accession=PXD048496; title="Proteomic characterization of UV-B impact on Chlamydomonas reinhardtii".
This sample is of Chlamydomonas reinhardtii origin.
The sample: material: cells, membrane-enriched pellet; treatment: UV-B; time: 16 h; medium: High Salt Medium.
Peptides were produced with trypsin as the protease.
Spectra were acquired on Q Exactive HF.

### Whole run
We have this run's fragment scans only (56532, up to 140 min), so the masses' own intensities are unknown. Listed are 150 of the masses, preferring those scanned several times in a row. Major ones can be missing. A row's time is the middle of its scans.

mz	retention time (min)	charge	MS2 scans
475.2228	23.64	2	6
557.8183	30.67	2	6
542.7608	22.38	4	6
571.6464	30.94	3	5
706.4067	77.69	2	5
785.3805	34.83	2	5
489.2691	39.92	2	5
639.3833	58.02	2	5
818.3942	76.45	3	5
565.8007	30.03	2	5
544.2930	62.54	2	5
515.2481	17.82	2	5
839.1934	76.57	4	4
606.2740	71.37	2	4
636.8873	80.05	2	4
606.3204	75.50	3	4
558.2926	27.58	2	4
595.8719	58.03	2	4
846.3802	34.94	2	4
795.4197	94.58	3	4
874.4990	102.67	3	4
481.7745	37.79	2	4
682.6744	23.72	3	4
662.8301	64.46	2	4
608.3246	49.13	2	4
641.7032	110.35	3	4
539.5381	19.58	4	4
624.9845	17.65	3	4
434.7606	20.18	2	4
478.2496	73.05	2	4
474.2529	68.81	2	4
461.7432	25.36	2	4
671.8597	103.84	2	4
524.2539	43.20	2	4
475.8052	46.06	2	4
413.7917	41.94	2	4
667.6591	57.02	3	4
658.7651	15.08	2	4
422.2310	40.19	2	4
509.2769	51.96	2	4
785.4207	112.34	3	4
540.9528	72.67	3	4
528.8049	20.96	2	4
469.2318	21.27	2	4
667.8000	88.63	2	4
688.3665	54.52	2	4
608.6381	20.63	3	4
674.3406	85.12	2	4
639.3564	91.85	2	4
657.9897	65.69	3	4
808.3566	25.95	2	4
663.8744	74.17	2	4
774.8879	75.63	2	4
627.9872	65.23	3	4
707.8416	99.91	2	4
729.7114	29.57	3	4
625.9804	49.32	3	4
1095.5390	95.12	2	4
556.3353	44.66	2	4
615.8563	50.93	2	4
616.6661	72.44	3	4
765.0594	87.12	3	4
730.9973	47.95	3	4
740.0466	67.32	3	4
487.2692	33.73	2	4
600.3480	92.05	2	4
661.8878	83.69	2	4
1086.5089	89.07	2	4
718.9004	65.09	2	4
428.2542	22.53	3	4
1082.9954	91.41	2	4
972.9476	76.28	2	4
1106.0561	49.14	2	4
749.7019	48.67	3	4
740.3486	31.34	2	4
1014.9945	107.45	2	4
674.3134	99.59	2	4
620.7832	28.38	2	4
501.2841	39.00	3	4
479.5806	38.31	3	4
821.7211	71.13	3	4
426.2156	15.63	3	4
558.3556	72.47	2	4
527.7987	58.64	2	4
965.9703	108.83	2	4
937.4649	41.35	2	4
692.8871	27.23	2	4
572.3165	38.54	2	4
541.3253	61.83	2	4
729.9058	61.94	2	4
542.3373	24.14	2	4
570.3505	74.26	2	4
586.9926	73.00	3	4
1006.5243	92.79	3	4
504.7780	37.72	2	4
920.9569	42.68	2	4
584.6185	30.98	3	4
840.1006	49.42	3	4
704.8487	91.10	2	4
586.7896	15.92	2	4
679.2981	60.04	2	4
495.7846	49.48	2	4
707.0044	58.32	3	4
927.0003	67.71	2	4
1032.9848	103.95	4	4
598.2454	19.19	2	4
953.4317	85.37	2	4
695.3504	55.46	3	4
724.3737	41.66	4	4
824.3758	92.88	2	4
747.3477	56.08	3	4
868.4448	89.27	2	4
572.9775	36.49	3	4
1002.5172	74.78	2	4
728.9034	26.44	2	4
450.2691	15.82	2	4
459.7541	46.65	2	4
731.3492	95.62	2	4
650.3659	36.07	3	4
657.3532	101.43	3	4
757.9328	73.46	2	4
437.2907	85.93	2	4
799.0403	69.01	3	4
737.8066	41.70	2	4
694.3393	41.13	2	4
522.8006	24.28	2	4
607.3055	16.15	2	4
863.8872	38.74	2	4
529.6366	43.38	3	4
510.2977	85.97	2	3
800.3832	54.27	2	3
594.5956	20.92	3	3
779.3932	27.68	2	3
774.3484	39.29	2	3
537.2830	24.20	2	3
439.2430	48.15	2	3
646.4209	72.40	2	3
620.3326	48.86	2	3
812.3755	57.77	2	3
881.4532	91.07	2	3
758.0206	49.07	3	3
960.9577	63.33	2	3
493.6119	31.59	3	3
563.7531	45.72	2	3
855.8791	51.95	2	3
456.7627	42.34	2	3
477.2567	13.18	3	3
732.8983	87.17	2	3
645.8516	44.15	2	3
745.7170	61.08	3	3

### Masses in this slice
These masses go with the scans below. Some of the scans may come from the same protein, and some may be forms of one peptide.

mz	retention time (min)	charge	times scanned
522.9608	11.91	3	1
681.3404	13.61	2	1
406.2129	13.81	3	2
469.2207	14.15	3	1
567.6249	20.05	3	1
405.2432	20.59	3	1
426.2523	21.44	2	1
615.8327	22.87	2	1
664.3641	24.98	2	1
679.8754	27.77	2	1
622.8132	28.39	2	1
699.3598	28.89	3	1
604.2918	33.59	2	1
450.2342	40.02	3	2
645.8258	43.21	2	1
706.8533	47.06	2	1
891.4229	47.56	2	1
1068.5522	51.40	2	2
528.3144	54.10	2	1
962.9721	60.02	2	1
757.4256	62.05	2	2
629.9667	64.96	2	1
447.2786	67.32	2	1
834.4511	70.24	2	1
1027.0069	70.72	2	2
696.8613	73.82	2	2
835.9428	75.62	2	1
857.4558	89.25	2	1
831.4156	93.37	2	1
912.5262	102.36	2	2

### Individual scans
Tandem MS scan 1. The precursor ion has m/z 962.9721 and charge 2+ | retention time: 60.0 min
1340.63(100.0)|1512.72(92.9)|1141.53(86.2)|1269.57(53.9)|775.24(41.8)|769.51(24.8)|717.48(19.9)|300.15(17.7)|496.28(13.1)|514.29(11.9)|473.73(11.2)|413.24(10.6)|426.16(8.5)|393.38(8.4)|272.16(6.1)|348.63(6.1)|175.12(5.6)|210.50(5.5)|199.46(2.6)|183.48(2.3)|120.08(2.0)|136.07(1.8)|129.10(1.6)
Top hit: [Formyl]-SAILTAAQC[Carbamidomethyl]ATYDEVKR, probability 35%; or something unlisted, probability 65%
Ions assigned: 136.07: immonium Y; 175.12: y1; 272.16: a3; 300.15: b3; 413.24: b4; 496.28: b5-H2O; 514.29: b5; 1141.53: y9; 1340.63: y11; 1512.72: y13

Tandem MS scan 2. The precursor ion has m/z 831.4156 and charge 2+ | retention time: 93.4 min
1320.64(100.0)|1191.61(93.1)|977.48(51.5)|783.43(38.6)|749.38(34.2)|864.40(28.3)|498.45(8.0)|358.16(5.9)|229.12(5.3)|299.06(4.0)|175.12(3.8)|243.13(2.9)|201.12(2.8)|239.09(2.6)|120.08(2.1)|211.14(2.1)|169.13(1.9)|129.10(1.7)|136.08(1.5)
Top hit: DLIEDVLDTSELGSR, probability 90%
Ions assigned: 175.12: y1; 201.12: a2; 229.12: b2; 243.13: int(IE); 749.38: y7; 864.40: y8; 977.48: y9; 1320.64: y12

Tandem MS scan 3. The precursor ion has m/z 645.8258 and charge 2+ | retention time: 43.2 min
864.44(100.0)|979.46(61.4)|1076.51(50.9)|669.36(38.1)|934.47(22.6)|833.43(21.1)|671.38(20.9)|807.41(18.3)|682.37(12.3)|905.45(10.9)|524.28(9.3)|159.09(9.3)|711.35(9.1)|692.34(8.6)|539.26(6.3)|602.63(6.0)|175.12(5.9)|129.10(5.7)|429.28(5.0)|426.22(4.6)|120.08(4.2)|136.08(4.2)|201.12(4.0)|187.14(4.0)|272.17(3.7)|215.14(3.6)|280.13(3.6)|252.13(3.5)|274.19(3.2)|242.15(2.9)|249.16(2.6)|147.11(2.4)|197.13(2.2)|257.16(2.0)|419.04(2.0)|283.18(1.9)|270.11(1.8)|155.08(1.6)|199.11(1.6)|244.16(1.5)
Top hit: LTPDGPWSVYR, probability 98%
Ions assigned: 136.08: immonium Y; 155.08: int(GP); 159.09: immonium W; 175.12: y1; 187.14: a2; 197.13: b2-H2O; 199.11: int(TP); 215.14: b2; 270.11: int(PDG); 524.28: y4; 692.34: y5-H2O; 807.41: y6; 864.44: y7; 979.46: y8; 1076.51: y9

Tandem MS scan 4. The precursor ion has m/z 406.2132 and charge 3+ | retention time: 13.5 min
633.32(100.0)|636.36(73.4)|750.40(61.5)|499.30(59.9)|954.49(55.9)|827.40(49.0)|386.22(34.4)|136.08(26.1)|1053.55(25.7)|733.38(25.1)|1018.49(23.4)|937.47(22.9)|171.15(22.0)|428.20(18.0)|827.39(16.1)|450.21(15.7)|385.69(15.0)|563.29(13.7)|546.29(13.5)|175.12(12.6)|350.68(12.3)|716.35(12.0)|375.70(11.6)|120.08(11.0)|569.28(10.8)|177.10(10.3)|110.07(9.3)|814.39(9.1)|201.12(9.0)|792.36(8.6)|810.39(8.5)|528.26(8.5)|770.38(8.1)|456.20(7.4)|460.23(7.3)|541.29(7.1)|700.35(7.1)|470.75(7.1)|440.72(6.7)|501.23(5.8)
Top hit: VVGFNHIQM[Oxidation]R, probability 99%
Ions assigned: 110.07: immonium H; 120.08: immonium F; 171.15: a2; 175.12: y1; 350.68: y5^2; 375.70: b7-NH3^2; 386.22: y3-CH4SO; 450.21: y3; 456.20: int(GFNH); 499.30: y4-CH4SO; 501.23: y8-NH3^2; 563.29: y4; 636.36: y5-CH4SO; 700.35: y5; 750.40: b7-NH3; 814.39: y6; 954.49: y8-CH4SO; 1018.49: y8; 1053.55: y9-CH4SO
Probably mixed in: YDIGHSEIER (3+), giving 546.29: y4; 633.32: y5; 770.38: y6; 827.39: y7

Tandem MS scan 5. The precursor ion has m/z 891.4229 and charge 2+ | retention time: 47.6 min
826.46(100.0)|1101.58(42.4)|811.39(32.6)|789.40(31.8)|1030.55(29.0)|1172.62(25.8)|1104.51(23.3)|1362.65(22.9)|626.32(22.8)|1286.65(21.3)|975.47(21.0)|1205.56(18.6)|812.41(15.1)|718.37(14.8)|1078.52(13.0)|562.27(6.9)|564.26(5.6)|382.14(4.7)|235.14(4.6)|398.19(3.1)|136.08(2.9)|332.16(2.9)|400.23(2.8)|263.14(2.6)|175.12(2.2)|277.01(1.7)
Top hit: YVSAGSIEYWPEPQR, probability 90%
Ions assigned: 136.08: immonium Y; 175.12: y1; 235.14: a2; 263.14: b2; 332.16: b3-H2O; 400.23: y3; 626.32: y5; 812.41: y6; 975.47: y7; 1104.51: y8

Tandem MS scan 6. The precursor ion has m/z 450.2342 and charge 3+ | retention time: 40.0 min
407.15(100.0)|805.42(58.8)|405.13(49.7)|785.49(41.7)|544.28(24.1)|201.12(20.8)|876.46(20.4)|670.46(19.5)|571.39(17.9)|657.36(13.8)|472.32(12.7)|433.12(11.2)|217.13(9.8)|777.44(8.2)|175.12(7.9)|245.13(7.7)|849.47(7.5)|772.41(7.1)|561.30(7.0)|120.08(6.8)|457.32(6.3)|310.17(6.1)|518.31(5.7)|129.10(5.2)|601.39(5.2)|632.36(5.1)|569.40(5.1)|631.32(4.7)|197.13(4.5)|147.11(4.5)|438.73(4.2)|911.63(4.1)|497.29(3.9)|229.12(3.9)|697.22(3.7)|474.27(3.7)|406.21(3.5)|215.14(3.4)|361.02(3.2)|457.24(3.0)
Top hit: DIPFAPFNKGDK, probability 90%
Ions assigned: 120.08: immonium F; 129.10: y1-H2O; 147.11: y1; 201.12: a2; 229.12: b2; 438.73: y8^2; 544.28: b5; 561.30: y5; 805.42: y7; 876.46: y8

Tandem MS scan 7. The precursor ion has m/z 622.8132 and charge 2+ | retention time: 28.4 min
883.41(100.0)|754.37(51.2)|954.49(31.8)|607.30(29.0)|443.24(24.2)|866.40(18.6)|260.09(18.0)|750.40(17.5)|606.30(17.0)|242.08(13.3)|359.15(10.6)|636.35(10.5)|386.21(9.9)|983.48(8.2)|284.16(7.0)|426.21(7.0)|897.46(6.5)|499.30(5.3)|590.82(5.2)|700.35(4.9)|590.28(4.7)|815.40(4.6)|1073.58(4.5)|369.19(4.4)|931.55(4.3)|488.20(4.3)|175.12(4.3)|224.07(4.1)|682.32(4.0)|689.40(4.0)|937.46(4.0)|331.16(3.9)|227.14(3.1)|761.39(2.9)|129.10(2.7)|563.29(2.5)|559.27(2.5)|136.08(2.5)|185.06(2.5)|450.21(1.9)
Top hit: [Formyl]-VVGFNHIQM[Oxidation]R, probability 40%; or something unlisted, probability 60%
Ions assigned: 175.12: y1; 227.14: b2; 284.16: b3; 386.21: y3-CH4SO; 450.21: y3; 499.30: y4-CH4SO; 563.29: y4; 590.82: prec-CH4SO^2; 636.35: y5-CH4SO; 682.32: b6; 700.35: y5; 750.40: y6-CH4SO; 897.46: y7-CH4SO; 954.49: y8-CH4SO

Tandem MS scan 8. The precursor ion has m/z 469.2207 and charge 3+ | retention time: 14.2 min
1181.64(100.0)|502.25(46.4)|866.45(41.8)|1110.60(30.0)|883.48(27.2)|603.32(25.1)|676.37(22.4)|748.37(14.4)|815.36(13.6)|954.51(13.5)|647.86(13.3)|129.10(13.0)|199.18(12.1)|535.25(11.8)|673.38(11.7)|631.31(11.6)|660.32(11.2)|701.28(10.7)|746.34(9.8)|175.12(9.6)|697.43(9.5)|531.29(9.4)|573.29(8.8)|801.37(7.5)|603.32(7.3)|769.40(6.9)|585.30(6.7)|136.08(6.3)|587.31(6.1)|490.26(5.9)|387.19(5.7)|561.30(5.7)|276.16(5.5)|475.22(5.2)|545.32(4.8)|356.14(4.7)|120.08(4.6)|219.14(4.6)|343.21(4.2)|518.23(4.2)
Top hit: KYD[Dehydrated]EIDSAPEEK, probability 70%; or KYDE[Dehydrated]IDSAPEEK, probability 15%; or something unlisted, probability 15%
The site of the modification is ambiguous.
Ions assigned (top candidate): 129.10: y1-H2O; 136.08: immonium Y; 276.16: y2; 356.14: int(PEE); 387.19: y3-H2O; 502.25: y4; 518.23: b4; 573.29: y5; 603.32: a5; 631.31: b5; 660.32: y6; 746.34: b6; 815.36: b7-H2O

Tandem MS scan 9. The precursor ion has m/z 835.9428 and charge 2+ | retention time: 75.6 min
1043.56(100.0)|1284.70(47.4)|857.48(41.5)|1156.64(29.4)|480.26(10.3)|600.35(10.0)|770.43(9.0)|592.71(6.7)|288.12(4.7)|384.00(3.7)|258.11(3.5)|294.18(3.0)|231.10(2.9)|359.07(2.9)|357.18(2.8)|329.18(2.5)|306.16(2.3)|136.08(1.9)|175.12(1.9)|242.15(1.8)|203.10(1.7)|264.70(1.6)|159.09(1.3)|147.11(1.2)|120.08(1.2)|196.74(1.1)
Top hit: TEGVGALWSGLGPSLAR, probability 99%
Ions assigned: 159.09: immonium W; 175.12: y1; 203.10: a2; 231.10: b2; 242.15: int(GAL); 288.12: b3; 600.35: y6; 857.48: y9; 1043.56: y10; 1156.64: y11; 1284.70: y13

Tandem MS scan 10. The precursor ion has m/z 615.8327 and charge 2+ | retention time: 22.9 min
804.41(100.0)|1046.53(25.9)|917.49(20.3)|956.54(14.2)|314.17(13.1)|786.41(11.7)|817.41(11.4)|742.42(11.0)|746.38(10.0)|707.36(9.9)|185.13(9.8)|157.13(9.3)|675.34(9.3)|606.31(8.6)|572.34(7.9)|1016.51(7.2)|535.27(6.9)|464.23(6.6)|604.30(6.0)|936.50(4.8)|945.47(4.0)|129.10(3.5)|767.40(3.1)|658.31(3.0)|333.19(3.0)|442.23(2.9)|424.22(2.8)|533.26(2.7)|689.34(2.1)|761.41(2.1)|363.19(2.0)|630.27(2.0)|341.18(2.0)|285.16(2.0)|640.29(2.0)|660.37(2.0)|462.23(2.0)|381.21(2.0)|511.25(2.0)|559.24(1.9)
Top hit: AIELPTAATSEK, probability 99%
Ions assigned: 129.10: y1-H2O; 157.13: a2; 185.13: b2; 314.17: b3; 341.18: int(PTAA); 363.19: y3; 442.23: int(PTAAT); 464.23: y4; 535.27: y5; 606.31: y6; 689.34: y7-H2O; 707.36: y7; 804.41: y8; 917.49: y9; 1046.53: y10

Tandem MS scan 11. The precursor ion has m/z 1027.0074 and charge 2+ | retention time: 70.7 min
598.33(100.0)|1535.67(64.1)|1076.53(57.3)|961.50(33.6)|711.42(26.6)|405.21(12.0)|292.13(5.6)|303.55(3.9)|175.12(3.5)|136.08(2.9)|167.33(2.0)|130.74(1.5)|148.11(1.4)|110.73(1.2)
Top hit: IYQLMDNVDSYIPTPQR, probability 90%
Ions assigned: 136.08: immonium Y; 175.12: y1; 292.13: int(YQ); 405.21: b3; 598.33: y5; 711.42: y6; 961.50: y8; 1076.53: y9

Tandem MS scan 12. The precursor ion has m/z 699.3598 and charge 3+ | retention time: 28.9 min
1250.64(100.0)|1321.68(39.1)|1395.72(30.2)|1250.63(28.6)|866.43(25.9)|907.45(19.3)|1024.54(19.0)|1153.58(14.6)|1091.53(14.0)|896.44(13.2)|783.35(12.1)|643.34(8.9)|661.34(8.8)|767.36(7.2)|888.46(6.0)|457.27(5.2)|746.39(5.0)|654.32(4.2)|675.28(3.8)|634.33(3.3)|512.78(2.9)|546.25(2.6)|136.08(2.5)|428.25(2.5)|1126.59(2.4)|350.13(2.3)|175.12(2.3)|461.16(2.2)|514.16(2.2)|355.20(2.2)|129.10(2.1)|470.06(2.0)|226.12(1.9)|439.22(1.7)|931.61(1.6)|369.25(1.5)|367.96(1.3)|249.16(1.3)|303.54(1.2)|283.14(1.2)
Top hit: LAQGEYIAPEKIENTYTR, probability 99%
Ions assigned: 136.08: immonium Y; 175.12: y1; 350.13: int(GEY); 355.20: int(PEK); 439.22: y3; 512.78: y8^2; 654.32: y5; 661.34: y11^2; 783.35: y6; 896.44: y7; 1024.54: y8; 1153.58: y9; 1250.64: y10; 1321.68: y11

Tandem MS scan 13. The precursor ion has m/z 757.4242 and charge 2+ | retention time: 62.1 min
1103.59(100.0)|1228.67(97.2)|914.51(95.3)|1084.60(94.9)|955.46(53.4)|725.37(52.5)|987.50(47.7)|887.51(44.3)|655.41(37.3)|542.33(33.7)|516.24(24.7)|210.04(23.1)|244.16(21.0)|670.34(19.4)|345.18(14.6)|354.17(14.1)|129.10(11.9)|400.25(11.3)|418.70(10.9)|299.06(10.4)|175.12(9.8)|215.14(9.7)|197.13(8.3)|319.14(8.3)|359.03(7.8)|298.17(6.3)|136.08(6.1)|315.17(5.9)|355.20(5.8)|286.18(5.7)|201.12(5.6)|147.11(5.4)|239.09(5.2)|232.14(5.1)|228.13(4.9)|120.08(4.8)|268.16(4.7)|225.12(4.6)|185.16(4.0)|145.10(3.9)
Top hit: TALGSGLMQLGLQPK, probability 99%
Ions assigned: 129.10: y1-H2O; 145.10: a2; 147.11: y1; 244.16: y2; 268.16: b3-H2O; 286.18: b3; 315.17: int(LGSG); 355.20: y3-NH3; 542.33: y5; 655.41: y6; 914.51: y8; 1228.67: y12

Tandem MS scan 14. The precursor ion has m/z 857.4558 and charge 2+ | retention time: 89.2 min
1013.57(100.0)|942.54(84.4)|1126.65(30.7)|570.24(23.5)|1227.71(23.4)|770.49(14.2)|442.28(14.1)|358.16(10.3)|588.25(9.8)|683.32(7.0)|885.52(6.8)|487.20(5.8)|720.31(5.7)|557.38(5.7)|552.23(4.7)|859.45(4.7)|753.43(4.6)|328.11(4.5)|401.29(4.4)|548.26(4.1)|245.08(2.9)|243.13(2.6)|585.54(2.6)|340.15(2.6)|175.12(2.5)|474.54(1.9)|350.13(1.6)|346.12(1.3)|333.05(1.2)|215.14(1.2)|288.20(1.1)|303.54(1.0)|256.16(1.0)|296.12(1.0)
Top hit: [Formyl]-TLDETLAGDNVGVLLR, probability 85%; or something unlisted, probability 15%
Ions assigned: 175.12: y1; 215.14: a2; 243.13: b2; 245.08: int(DE); 256.16: int(VGV); 288.20: y2; 328.11: int(DET-H2O); 340.15: b3-H2O; 346.12: int(DET); 358.16: b3; 401.29: y3; 487.20: b4; 557.38: y5; 570.24: b5-H2O; 588.25: b5; 683.32: b6-H2O; 770.49: y7; 885.52: y8; 942.54: y9; 1013.57: y10; 1126.65: y11; 1227.71: y12

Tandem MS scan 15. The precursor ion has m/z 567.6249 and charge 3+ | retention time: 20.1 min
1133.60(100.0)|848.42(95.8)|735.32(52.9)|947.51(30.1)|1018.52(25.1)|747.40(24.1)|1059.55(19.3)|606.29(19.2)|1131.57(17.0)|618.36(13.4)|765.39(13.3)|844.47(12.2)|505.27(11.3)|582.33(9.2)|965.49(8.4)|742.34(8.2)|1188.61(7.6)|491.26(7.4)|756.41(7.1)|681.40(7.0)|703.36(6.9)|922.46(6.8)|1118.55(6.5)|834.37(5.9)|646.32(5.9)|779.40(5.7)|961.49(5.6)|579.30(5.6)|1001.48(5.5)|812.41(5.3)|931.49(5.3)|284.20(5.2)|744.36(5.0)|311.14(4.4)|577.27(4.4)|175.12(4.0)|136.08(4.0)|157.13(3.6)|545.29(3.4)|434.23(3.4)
Top hit: AEQALESQYVNHLAK, probability 90%
Ions assigned: 136.08: immonium Y; 582.33: y5; 681.40: y6; 844.47: y7; 1059.55: y9; 1188.61: y10
Probably mixed in: LGIIEDTTNR (2+), giving 175.12: y1; 284.20: b3; 491.26: y4; 606.29: y5; 735.32: y6; 961.49: y8; 1018.52: y9

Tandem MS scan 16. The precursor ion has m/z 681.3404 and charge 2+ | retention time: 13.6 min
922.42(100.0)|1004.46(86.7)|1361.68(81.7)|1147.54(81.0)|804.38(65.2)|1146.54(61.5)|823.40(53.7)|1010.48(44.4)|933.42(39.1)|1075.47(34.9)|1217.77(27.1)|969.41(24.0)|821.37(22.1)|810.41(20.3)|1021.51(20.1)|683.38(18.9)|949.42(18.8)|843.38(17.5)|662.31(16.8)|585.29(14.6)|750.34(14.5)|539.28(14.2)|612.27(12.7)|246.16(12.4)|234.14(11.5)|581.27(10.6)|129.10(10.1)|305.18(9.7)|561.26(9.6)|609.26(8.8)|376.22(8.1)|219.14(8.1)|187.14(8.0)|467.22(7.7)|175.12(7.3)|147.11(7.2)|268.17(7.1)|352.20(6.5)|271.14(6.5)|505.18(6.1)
Top hit: TLHDNLEYAASK, probability 99%
Ions assigned: 129.10: y1-H2O; 147.11: y1; 187.14: a2; 234.14: y2; 305.18: y3; 352.20: b3; 376.22: y4; 467.22: b4; 539.28: y5; 581.27: b5; 823.40: b7; 1010.48: y9; 1147.54: y10

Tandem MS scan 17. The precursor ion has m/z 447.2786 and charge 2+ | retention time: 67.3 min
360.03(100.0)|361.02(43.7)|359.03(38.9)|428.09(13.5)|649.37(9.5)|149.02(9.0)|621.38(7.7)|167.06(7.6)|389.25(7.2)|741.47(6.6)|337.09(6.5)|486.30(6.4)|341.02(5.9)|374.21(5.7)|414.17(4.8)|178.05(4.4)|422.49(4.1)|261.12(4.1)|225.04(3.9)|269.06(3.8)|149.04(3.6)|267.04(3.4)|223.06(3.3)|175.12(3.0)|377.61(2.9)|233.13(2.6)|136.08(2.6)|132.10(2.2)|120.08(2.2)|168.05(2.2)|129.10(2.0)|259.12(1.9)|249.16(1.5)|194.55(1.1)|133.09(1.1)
Top hit: KFIPYLL, probability 90%
Ions assigned: 120.08: immonium F; 132.10: y1; 136.08: immonium Y; 389.25: b3; 486.30: b4; 621.38: a5; 649.37: b5

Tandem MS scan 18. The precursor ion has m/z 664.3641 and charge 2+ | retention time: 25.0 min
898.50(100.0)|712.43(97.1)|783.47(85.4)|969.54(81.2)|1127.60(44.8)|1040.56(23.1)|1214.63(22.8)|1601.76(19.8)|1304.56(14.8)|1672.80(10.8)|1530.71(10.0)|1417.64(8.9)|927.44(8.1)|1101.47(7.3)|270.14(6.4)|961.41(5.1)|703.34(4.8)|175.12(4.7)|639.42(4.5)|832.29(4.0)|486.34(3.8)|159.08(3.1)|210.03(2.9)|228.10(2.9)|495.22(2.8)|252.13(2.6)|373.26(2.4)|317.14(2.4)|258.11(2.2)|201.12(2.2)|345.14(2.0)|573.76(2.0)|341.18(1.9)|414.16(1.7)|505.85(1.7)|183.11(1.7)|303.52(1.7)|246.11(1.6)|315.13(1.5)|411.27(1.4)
Top hit: LSSAADAPEIVVR, probability 99%
Ions assigned: 159.08: int(SA); 175.12: y1; 183.11: b2-H2O; 201.12: b2; 228.10: int(SSA-H2O); 246.11: int(SSA); 258.11: int(AAD); 270.14: b3-H2O; 317.14: int(SSAA); 341.18: b4-H2O; 345.14: int(SAAD); 373.26: y3; 486.34: y4; 712.43: y6; 783.47: y7; 898.50: y8; 969.54: y9; 1127.60: y11; 1214.63: y12
Probably mixed in: GEQAALIWEGNDENERR (3+), giving 315.13: b3; 703.34: y5; 1304.56: y10; 1417.64: y11; 1601.76: y13; 1672.80: y14

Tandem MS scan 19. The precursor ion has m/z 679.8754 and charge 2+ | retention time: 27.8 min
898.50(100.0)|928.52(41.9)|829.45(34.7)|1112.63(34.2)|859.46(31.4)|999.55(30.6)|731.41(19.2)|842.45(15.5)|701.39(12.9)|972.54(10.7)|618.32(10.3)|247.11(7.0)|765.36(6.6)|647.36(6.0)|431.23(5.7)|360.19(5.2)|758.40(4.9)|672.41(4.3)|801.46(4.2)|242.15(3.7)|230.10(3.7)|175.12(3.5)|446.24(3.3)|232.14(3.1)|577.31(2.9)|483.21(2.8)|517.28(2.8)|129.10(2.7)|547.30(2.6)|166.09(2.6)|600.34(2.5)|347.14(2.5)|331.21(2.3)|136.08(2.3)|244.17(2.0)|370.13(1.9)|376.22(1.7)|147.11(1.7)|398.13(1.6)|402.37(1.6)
Top hit: VM[Oxidation]LAVQTGSPLAR, probability 99%
Ions assigned: 175.12: y1; 247.11: b2; 360.19: b3; 431.23: b4; 600.34: y6; 701.39: y7; 829.45: y8; 928.52: y9; 999.55: y10; 1112.63: y11

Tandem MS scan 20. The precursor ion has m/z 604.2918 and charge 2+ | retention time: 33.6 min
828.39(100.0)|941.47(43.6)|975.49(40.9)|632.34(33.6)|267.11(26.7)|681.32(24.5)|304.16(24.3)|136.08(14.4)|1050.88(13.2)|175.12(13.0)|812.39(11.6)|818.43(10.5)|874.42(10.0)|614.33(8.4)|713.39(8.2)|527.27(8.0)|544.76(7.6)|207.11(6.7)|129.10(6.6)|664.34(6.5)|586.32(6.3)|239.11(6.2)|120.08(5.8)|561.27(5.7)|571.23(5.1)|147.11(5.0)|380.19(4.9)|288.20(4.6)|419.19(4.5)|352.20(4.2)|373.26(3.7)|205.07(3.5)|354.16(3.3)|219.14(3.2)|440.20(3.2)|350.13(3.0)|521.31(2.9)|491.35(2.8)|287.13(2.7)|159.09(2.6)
Top hit: [Formyl]-THIFYVDER, probability 85%; or something unlisted, probability 15%
Ions assigned: 120.08: immonium F; 136.08: immonium Y; 175.12: y1; 239.11: a2; 267.11: b2; 287.13: y2-NH3; 304.16: y2; 352.20: a3; 380.19: b3; 419.19: y3; 527.27: b4; 681.32: y5; 828.39: y6; 941.47: y7

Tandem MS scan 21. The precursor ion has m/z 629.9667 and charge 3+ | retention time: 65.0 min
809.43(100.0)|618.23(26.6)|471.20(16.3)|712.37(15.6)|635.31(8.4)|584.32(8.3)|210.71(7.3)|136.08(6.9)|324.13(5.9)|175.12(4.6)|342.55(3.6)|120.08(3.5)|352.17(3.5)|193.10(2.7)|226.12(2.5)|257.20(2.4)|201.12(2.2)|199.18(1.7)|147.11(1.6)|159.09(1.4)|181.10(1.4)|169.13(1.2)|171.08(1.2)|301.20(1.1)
Top hit: [Formyl]-HSAFM[Oxidation]IGYQPQFYVR, probability 90%
Ions assigned: 120.08: immonium F; 136.08: immonium Y; 175.12: y1; 226.12: int(QP); 324.13: b3; 471.20: b4; 584.32: y4; 618.23: b5; 712.37: y5; 809.43: y6

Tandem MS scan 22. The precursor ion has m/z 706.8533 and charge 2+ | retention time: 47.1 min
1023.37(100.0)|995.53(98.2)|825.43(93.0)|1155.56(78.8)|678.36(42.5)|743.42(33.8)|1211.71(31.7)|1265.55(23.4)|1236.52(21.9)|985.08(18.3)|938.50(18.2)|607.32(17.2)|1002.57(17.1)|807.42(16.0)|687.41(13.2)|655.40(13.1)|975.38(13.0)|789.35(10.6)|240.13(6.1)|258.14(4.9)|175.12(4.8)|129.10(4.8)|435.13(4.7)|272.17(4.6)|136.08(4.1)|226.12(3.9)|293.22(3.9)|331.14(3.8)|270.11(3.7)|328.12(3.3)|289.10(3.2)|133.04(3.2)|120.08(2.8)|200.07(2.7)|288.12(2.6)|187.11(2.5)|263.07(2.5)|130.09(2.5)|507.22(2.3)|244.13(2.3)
Top hit: VSAC[Carbamidomethyl]GLFATAYPR, probability 99%
Ions assigned: 120.08: immonium F; 133.04: immonium C(cam); 136.08: immonium Y; 175.12: y1; 187.11: b2; 226.12: int(ATA-H2O); 240.13: b3-H2O; 244.13: int(ATA); 258.14: b3; 272.17: y2; 289.10: int(AC[Carbamidomethyl]G); 331.14: int(C[Carbamidomethyl]GL); 607.32: y5; 678.36: y6; 807.42: y7-H2O; 825.43: y7; 938.50: y8; 995.53: y9; 1155.56: y10

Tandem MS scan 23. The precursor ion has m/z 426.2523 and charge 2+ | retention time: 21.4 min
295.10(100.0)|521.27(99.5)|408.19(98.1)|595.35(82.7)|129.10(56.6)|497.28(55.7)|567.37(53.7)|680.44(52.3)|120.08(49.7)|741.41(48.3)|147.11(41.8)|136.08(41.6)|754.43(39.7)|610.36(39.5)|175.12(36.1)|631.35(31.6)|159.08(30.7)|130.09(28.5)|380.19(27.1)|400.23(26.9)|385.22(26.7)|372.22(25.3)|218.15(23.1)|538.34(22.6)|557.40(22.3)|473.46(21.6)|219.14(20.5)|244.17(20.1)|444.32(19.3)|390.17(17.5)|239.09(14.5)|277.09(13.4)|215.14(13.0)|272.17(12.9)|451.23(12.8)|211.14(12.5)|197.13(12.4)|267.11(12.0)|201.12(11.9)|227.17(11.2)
Top hit: [Formyl]-EHILLAK, probability 40%; or something unlisted, probability 60%
Ions assigned: 129.10: y1-H2O; 130.09: y1-NH3; 147.11: y1; 201.12: y2-NH3; 218.15: y2; 267.11: a2; 277.09: b2-H2O; 295.10: b2; 380.19: a3; 390.17: b3-H2O; 408.19: b3; 444.32: y4; 521.27: b4; 557.40: y5

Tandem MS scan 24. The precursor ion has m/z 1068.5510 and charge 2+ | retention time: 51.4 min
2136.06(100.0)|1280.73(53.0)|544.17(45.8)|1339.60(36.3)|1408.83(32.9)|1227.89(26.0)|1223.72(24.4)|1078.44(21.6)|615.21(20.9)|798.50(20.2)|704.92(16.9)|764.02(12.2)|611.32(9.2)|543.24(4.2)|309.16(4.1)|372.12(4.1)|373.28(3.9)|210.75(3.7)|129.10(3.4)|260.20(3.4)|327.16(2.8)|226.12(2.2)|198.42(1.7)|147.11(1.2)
Top hit: C[Pyro-carbamidomethyl]EVDGAIKGPEGAAPQTVLIK, probability 70%; or something unlisted, probability 30%
Ions assigned: 129.10: y1-H2O; 147.11: y1; 226.12: int(PQ); 260.20: y2; 372.12: b3; 373.28: y3; 544.17: b5; 615.21: b6; 704.92: y14^2; 798.50: y7; 1223.72: y12; 1280.73: y13; 1408.83: y14

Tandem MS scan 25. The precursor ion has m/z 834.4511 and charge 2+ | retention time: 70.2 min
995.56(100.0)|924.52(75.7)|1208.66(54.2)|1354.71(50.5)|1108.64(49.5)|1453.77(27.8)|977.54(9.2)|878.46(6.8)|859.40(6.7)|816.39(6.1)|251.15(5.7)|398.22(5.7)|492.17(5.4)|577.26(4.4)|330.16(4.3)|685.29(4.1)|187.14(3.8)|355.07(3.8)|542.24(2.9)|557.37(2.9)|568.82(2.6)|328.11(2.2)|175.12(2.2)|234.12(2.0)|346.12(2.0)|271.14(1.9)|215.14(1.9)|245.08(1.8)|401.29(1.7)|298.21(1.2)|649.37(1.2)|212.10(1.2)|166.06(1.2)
Against scan 14, the neutral mass is about 46.01 Da lighter. Shared peaks include that scan's y1, y3 and y5.
Top hit: TLDETLAGD[Dehydrated]NVGVLLR, probability 85%; or something unlisted, probability 15%
Ions assigned: 175.12: y1; 187.14: a2; 215.14: b2; 245.08: int(DE); 330.16: b3; 346.12: int(DET); 401.29: y3; 542.24: b5-H2O; 557.37: y5; 924.52: y9; 995.56: y10; 1108.64: y11; 1453.77: y14

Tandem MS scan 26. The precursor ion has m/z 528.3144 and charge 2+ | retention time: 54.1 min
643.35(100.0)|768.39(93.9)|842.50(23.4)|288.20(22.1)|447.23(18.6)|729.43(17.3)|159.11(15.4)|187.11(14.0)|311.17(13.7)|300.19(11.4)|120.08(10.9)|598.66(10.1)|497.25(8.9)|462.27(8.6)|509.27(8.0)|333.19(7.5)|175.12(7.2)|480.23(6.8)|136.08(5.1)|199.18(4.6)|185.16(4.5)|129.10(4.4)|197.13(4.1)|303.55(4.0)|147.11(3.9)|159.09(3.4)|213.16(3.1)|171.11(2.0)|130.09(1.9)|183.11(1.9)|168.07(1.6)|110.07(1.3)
Top hit: SVLIPVNWK, probability 99%
Ions assigned: 129.10: y1-H2O; 130.09: y1-NH3; 147.11: y1; 159.09: immonium W; 159.11: a2; 187.11: b2; 300.19: b3; 311.17: int(PVN); 333.19: y2; 447.23: y3; 497.25: int(PVNW); 643.35: y5

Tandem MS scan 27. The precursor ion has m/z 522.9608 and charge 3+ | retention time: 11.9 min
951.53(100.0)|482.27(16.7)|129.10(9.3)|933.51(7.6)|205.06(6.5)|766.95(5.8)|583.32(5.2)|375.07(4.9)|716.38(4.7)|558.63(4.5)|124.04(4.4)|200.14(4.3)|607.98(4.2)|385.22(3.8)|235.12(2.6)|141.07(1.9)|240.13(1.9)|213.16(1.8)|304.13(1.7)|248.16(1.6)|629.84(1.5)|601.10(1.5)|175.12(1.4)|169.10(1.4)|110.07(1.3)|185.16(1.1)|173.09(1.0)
Top hit: GM[Oxidation]VIAKPGTITPHTK, probability 99%
Ions assigned: 110.07: immonium H; 129.10: y1-H2O; 141.07: b2-CH4SO; 185.16: int(VI-CO); 200.14: int(AK); 205.06: b2; 213.16: int(VI); 235.12: int(PH); 240.13: b3-CH4SO; 248.16: y2; 304.13: b3; 385.22: y3; 482.27: y4; 583.32: y5; 933.51: y9-H2O; 951.53: y9

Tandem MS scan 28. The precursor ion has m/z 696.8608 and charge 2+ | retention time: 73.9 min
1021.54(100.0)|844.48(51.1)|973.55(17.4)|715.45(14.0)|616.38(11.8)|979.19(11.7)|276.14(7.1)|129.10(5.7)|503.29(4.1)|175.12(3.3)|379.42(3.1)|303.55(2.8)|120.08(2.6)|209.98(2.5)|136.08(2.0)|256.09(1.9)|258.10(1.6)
Top hit: GTDFQEVLQSLR, probability 90%
Ions assigned: 120.08: immonium F; 175.12: y1; 256.09: b3-H2O; 503.29: y4; 616.38: y5; 715.45: y6; 844.48: y7

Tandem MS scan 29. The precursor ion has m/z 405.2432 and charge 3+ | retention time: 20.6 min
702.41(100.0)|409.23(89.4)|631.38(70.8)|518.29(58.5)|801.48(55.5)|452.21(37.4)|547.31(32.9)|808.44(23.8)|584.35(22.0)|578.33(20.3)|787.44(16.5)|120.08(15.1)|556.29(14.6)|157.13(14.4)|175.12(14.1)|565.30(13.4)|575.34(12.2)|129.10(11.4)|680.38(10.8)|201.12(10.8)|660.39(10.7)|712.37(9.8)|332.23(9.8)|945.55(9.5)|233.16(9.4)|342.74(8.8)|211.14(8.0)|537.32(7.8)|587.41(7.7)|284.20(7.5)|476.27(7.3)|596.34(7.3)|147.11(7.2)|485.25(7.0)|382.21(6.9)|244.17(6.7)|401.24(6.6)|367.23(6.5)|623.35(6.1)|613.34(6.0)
Top hit: EVAIVALGEGKK, probability 99%
Ions assigned: 129.10: y1-H2O; 147.11: y1; 201.12: a2; 284.20: int(VAI); 332.23: y3; 401.24: y8^2; 518.29: y5; 631.38: y6; 702.41: y7; 801.48: y8

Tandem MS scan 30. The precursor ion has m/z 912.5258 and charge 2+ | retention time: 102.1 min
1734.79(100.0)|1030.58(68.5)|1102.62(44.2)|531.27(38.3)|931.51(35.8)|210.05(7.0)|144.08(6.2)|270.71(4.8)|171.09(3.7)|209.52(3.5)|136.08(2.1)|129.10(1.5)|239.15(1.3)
Top hit: LLTPQQIVTSVIPC[Carbamidomethyl]VR, probability 60%; or something unlisted, probability 40%
Ions assigned: 531.27: y4; 931.51: y8; 1030.58: y9

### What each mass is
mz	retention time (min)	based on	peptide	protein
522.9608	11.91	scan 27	GM[Oxidation]VIAKPGTITPHTK	tufA
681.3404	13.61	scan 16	TLHDNLEYAASK	Long-chain-fatty-acid--CoA ligase (A0A2K3D2U0)
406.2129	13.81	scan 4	VVGFNHIQM[Oxidation]R	tufA
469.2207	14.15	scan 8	KYD[Dehydrated]EIDSAPEEK (site uncertain)	tufA
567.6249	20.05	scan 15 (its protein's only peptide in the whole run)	AEQALESQYVNHLAK	HVA22-like protein (A8IDS5) (rests on one peptide)
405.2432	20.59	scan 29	EVAIVALGEGKK	6-phosphogluconolactonase (A0A2K3E6Y0)
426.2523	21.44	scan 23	[Formyl]-EHILLAK (only a guess)	tufA, if the peptide is right
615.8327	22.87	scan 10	AIELPTAATSEK	Mitochondrial substrate carrier protein (A8JHJ5)
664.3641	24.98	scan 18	LSSAADAPEIVVR	Eukaryotic translation initiation factor 3 subunit 7 (A0A2K3DSI2)
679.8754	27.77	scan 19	VM[Oxidation]LAVQTGSPLAR	Long-chain-fatty-acid--CoA ligase (A0A2K3D2U0)
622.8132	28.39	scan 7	[Formyl]-VVGFNHIQM[Oxidation]R (only a guess)	tufA, if the peptide is right
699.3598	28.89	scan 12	LAQGEYIAPEKIENTYTR	Long-chain-fatty-acid--CoA ligase (A0A2K3D2U0)
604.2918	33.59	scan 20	[Formyl]-THIFYVDER	6-phosphogluconolactonase (A0A2K3E6Y0)
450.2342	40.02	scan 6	DIPFAPFNKGDK	Eukaryotic translation initiation factor 3 subunit 7 (A0A2K3DSI2)
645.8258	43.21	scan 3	LTPDGPWSVYR	Long-chain-fatty-acid--CoA ligase (A0A2K3D2U0)
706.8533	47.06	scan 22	VSAC[Carbamidomethyl]GLFATAYPR	Phosphatase PP2A regulatory subunit A/Splicing factor 3B subunit 1-like HEAT repeat domain-containing protein (A0A2K3D8G0)
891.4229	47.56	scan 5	YVSAGSIEYWPEPQR	VTE3
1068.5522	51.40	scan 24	C[Pyro-carbamidomethyl]EVDGAIKGPEGAAPQTVLIK (uncertain)	Eukaryotic translation initiation factor 3 subunit 7 (A0A2K3DSI2), if the peptide is right
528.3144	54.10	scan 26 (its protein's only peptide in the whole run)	SVLIPVNWK	Protein YIP (A0A2K3DJJ7) (rests on one peptide)
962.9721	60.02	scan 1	[Formyl]-SAILTAAQC[Carbamidomethyl]ATYDEVKR (only a guess)	Mitochondrial substrate carrier protein (A8JHJ5), if the peptide is right
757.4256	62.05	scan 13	TALGSGLMQLGLQPK	Long-chain-fatty-acid--CoA ligase (A0A2K3D2U0)
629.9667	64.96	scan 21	[Formyl]-HSAFM[Oxidation]IGYQPQFYVR	tufA
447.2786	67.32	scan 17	KFIPYLL	Uncharacterized protein (A8J328)
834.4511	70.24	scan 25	TLDETLAGD[Dehydrated]NVGVLLR	tufA
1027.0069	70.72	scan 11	IYQLMDNVDSYIPTPQR	tufA
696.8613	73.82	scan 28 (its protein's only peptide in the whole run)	GTDFQEVLQSLR	Uncharacterized protein (A8JF88) (rests on one peptide)
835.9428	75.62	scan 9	TEGVGALWSGLGPSLAR	Mitochondrial substrate carrier protein (A8JHJ5)
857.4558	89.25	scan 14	[Formyl]-TLDETLAGDNVGVLLR	tufA
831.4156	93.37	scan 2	DLIEDVLDTSELGSR	Uncharacterized protein (A8J328)
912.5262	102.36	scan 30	LLTPQQIVTSVIPC[Carbamidomethyl]VR (uncertain)	Phosphatase PP2A regulatory subunit A/Splicing factor 3B subunit 1-like HEAT repeat domain-containing protein (A0A2K3D8G0), if the peptide is right

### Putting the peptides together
- Scans 2 and 17: 2 peptides of Uncharacterized protein (CHLRE_03g145247v5, A8J328). These scans cover residues 68-82 and 217-223 of its 223 residues.
- Scans 3, 12, 13, 16 and 19: 5 peptides of Long-chain-fatty-acid--CoA ligase (CHLRE_12g507400v5, A0A2K3D2U0). These scans cover residues 55-65, 86-97, 131-145, 369-381 and 562-579 of its 700 residues.
- Scans 4, 8, 11, 14, 21, 25 and 27: 6 peptides of Elongation factor Tu, chloroplastic (tufA, P17746). These scans cover residues 46-57, 199-215, 275-290, 300-314, 330-344 and 352-361 of its 418 residues. Scans 7 and 23 may belong here too.
- Scans 6 and 18: 2 peptides of Eukaryotic translation initiation factor 3 subunit 7 (CHLRE_05g242300v5, A0A2K3DSI2). These scans cover residues 28-39 and 354-366 of its 567 residues. Scan 24 may belong here too.
- Scans 9 and 10: 2 peptides of Mitochondrial substrate carrier protein (CHLRE_15g641200v5, A8JHJ5). These scans cover residues 5-16 and 87-103 of its 315 residues. Scan 1 may belong here too.
- Scans 20 and 29: 2 peptides of 6-phosphogluconolactonase (CHLRE_01g034400v5, A0A2K3E6Y0). These scans cover residues 171-179 and 303-314 of its 370 residues.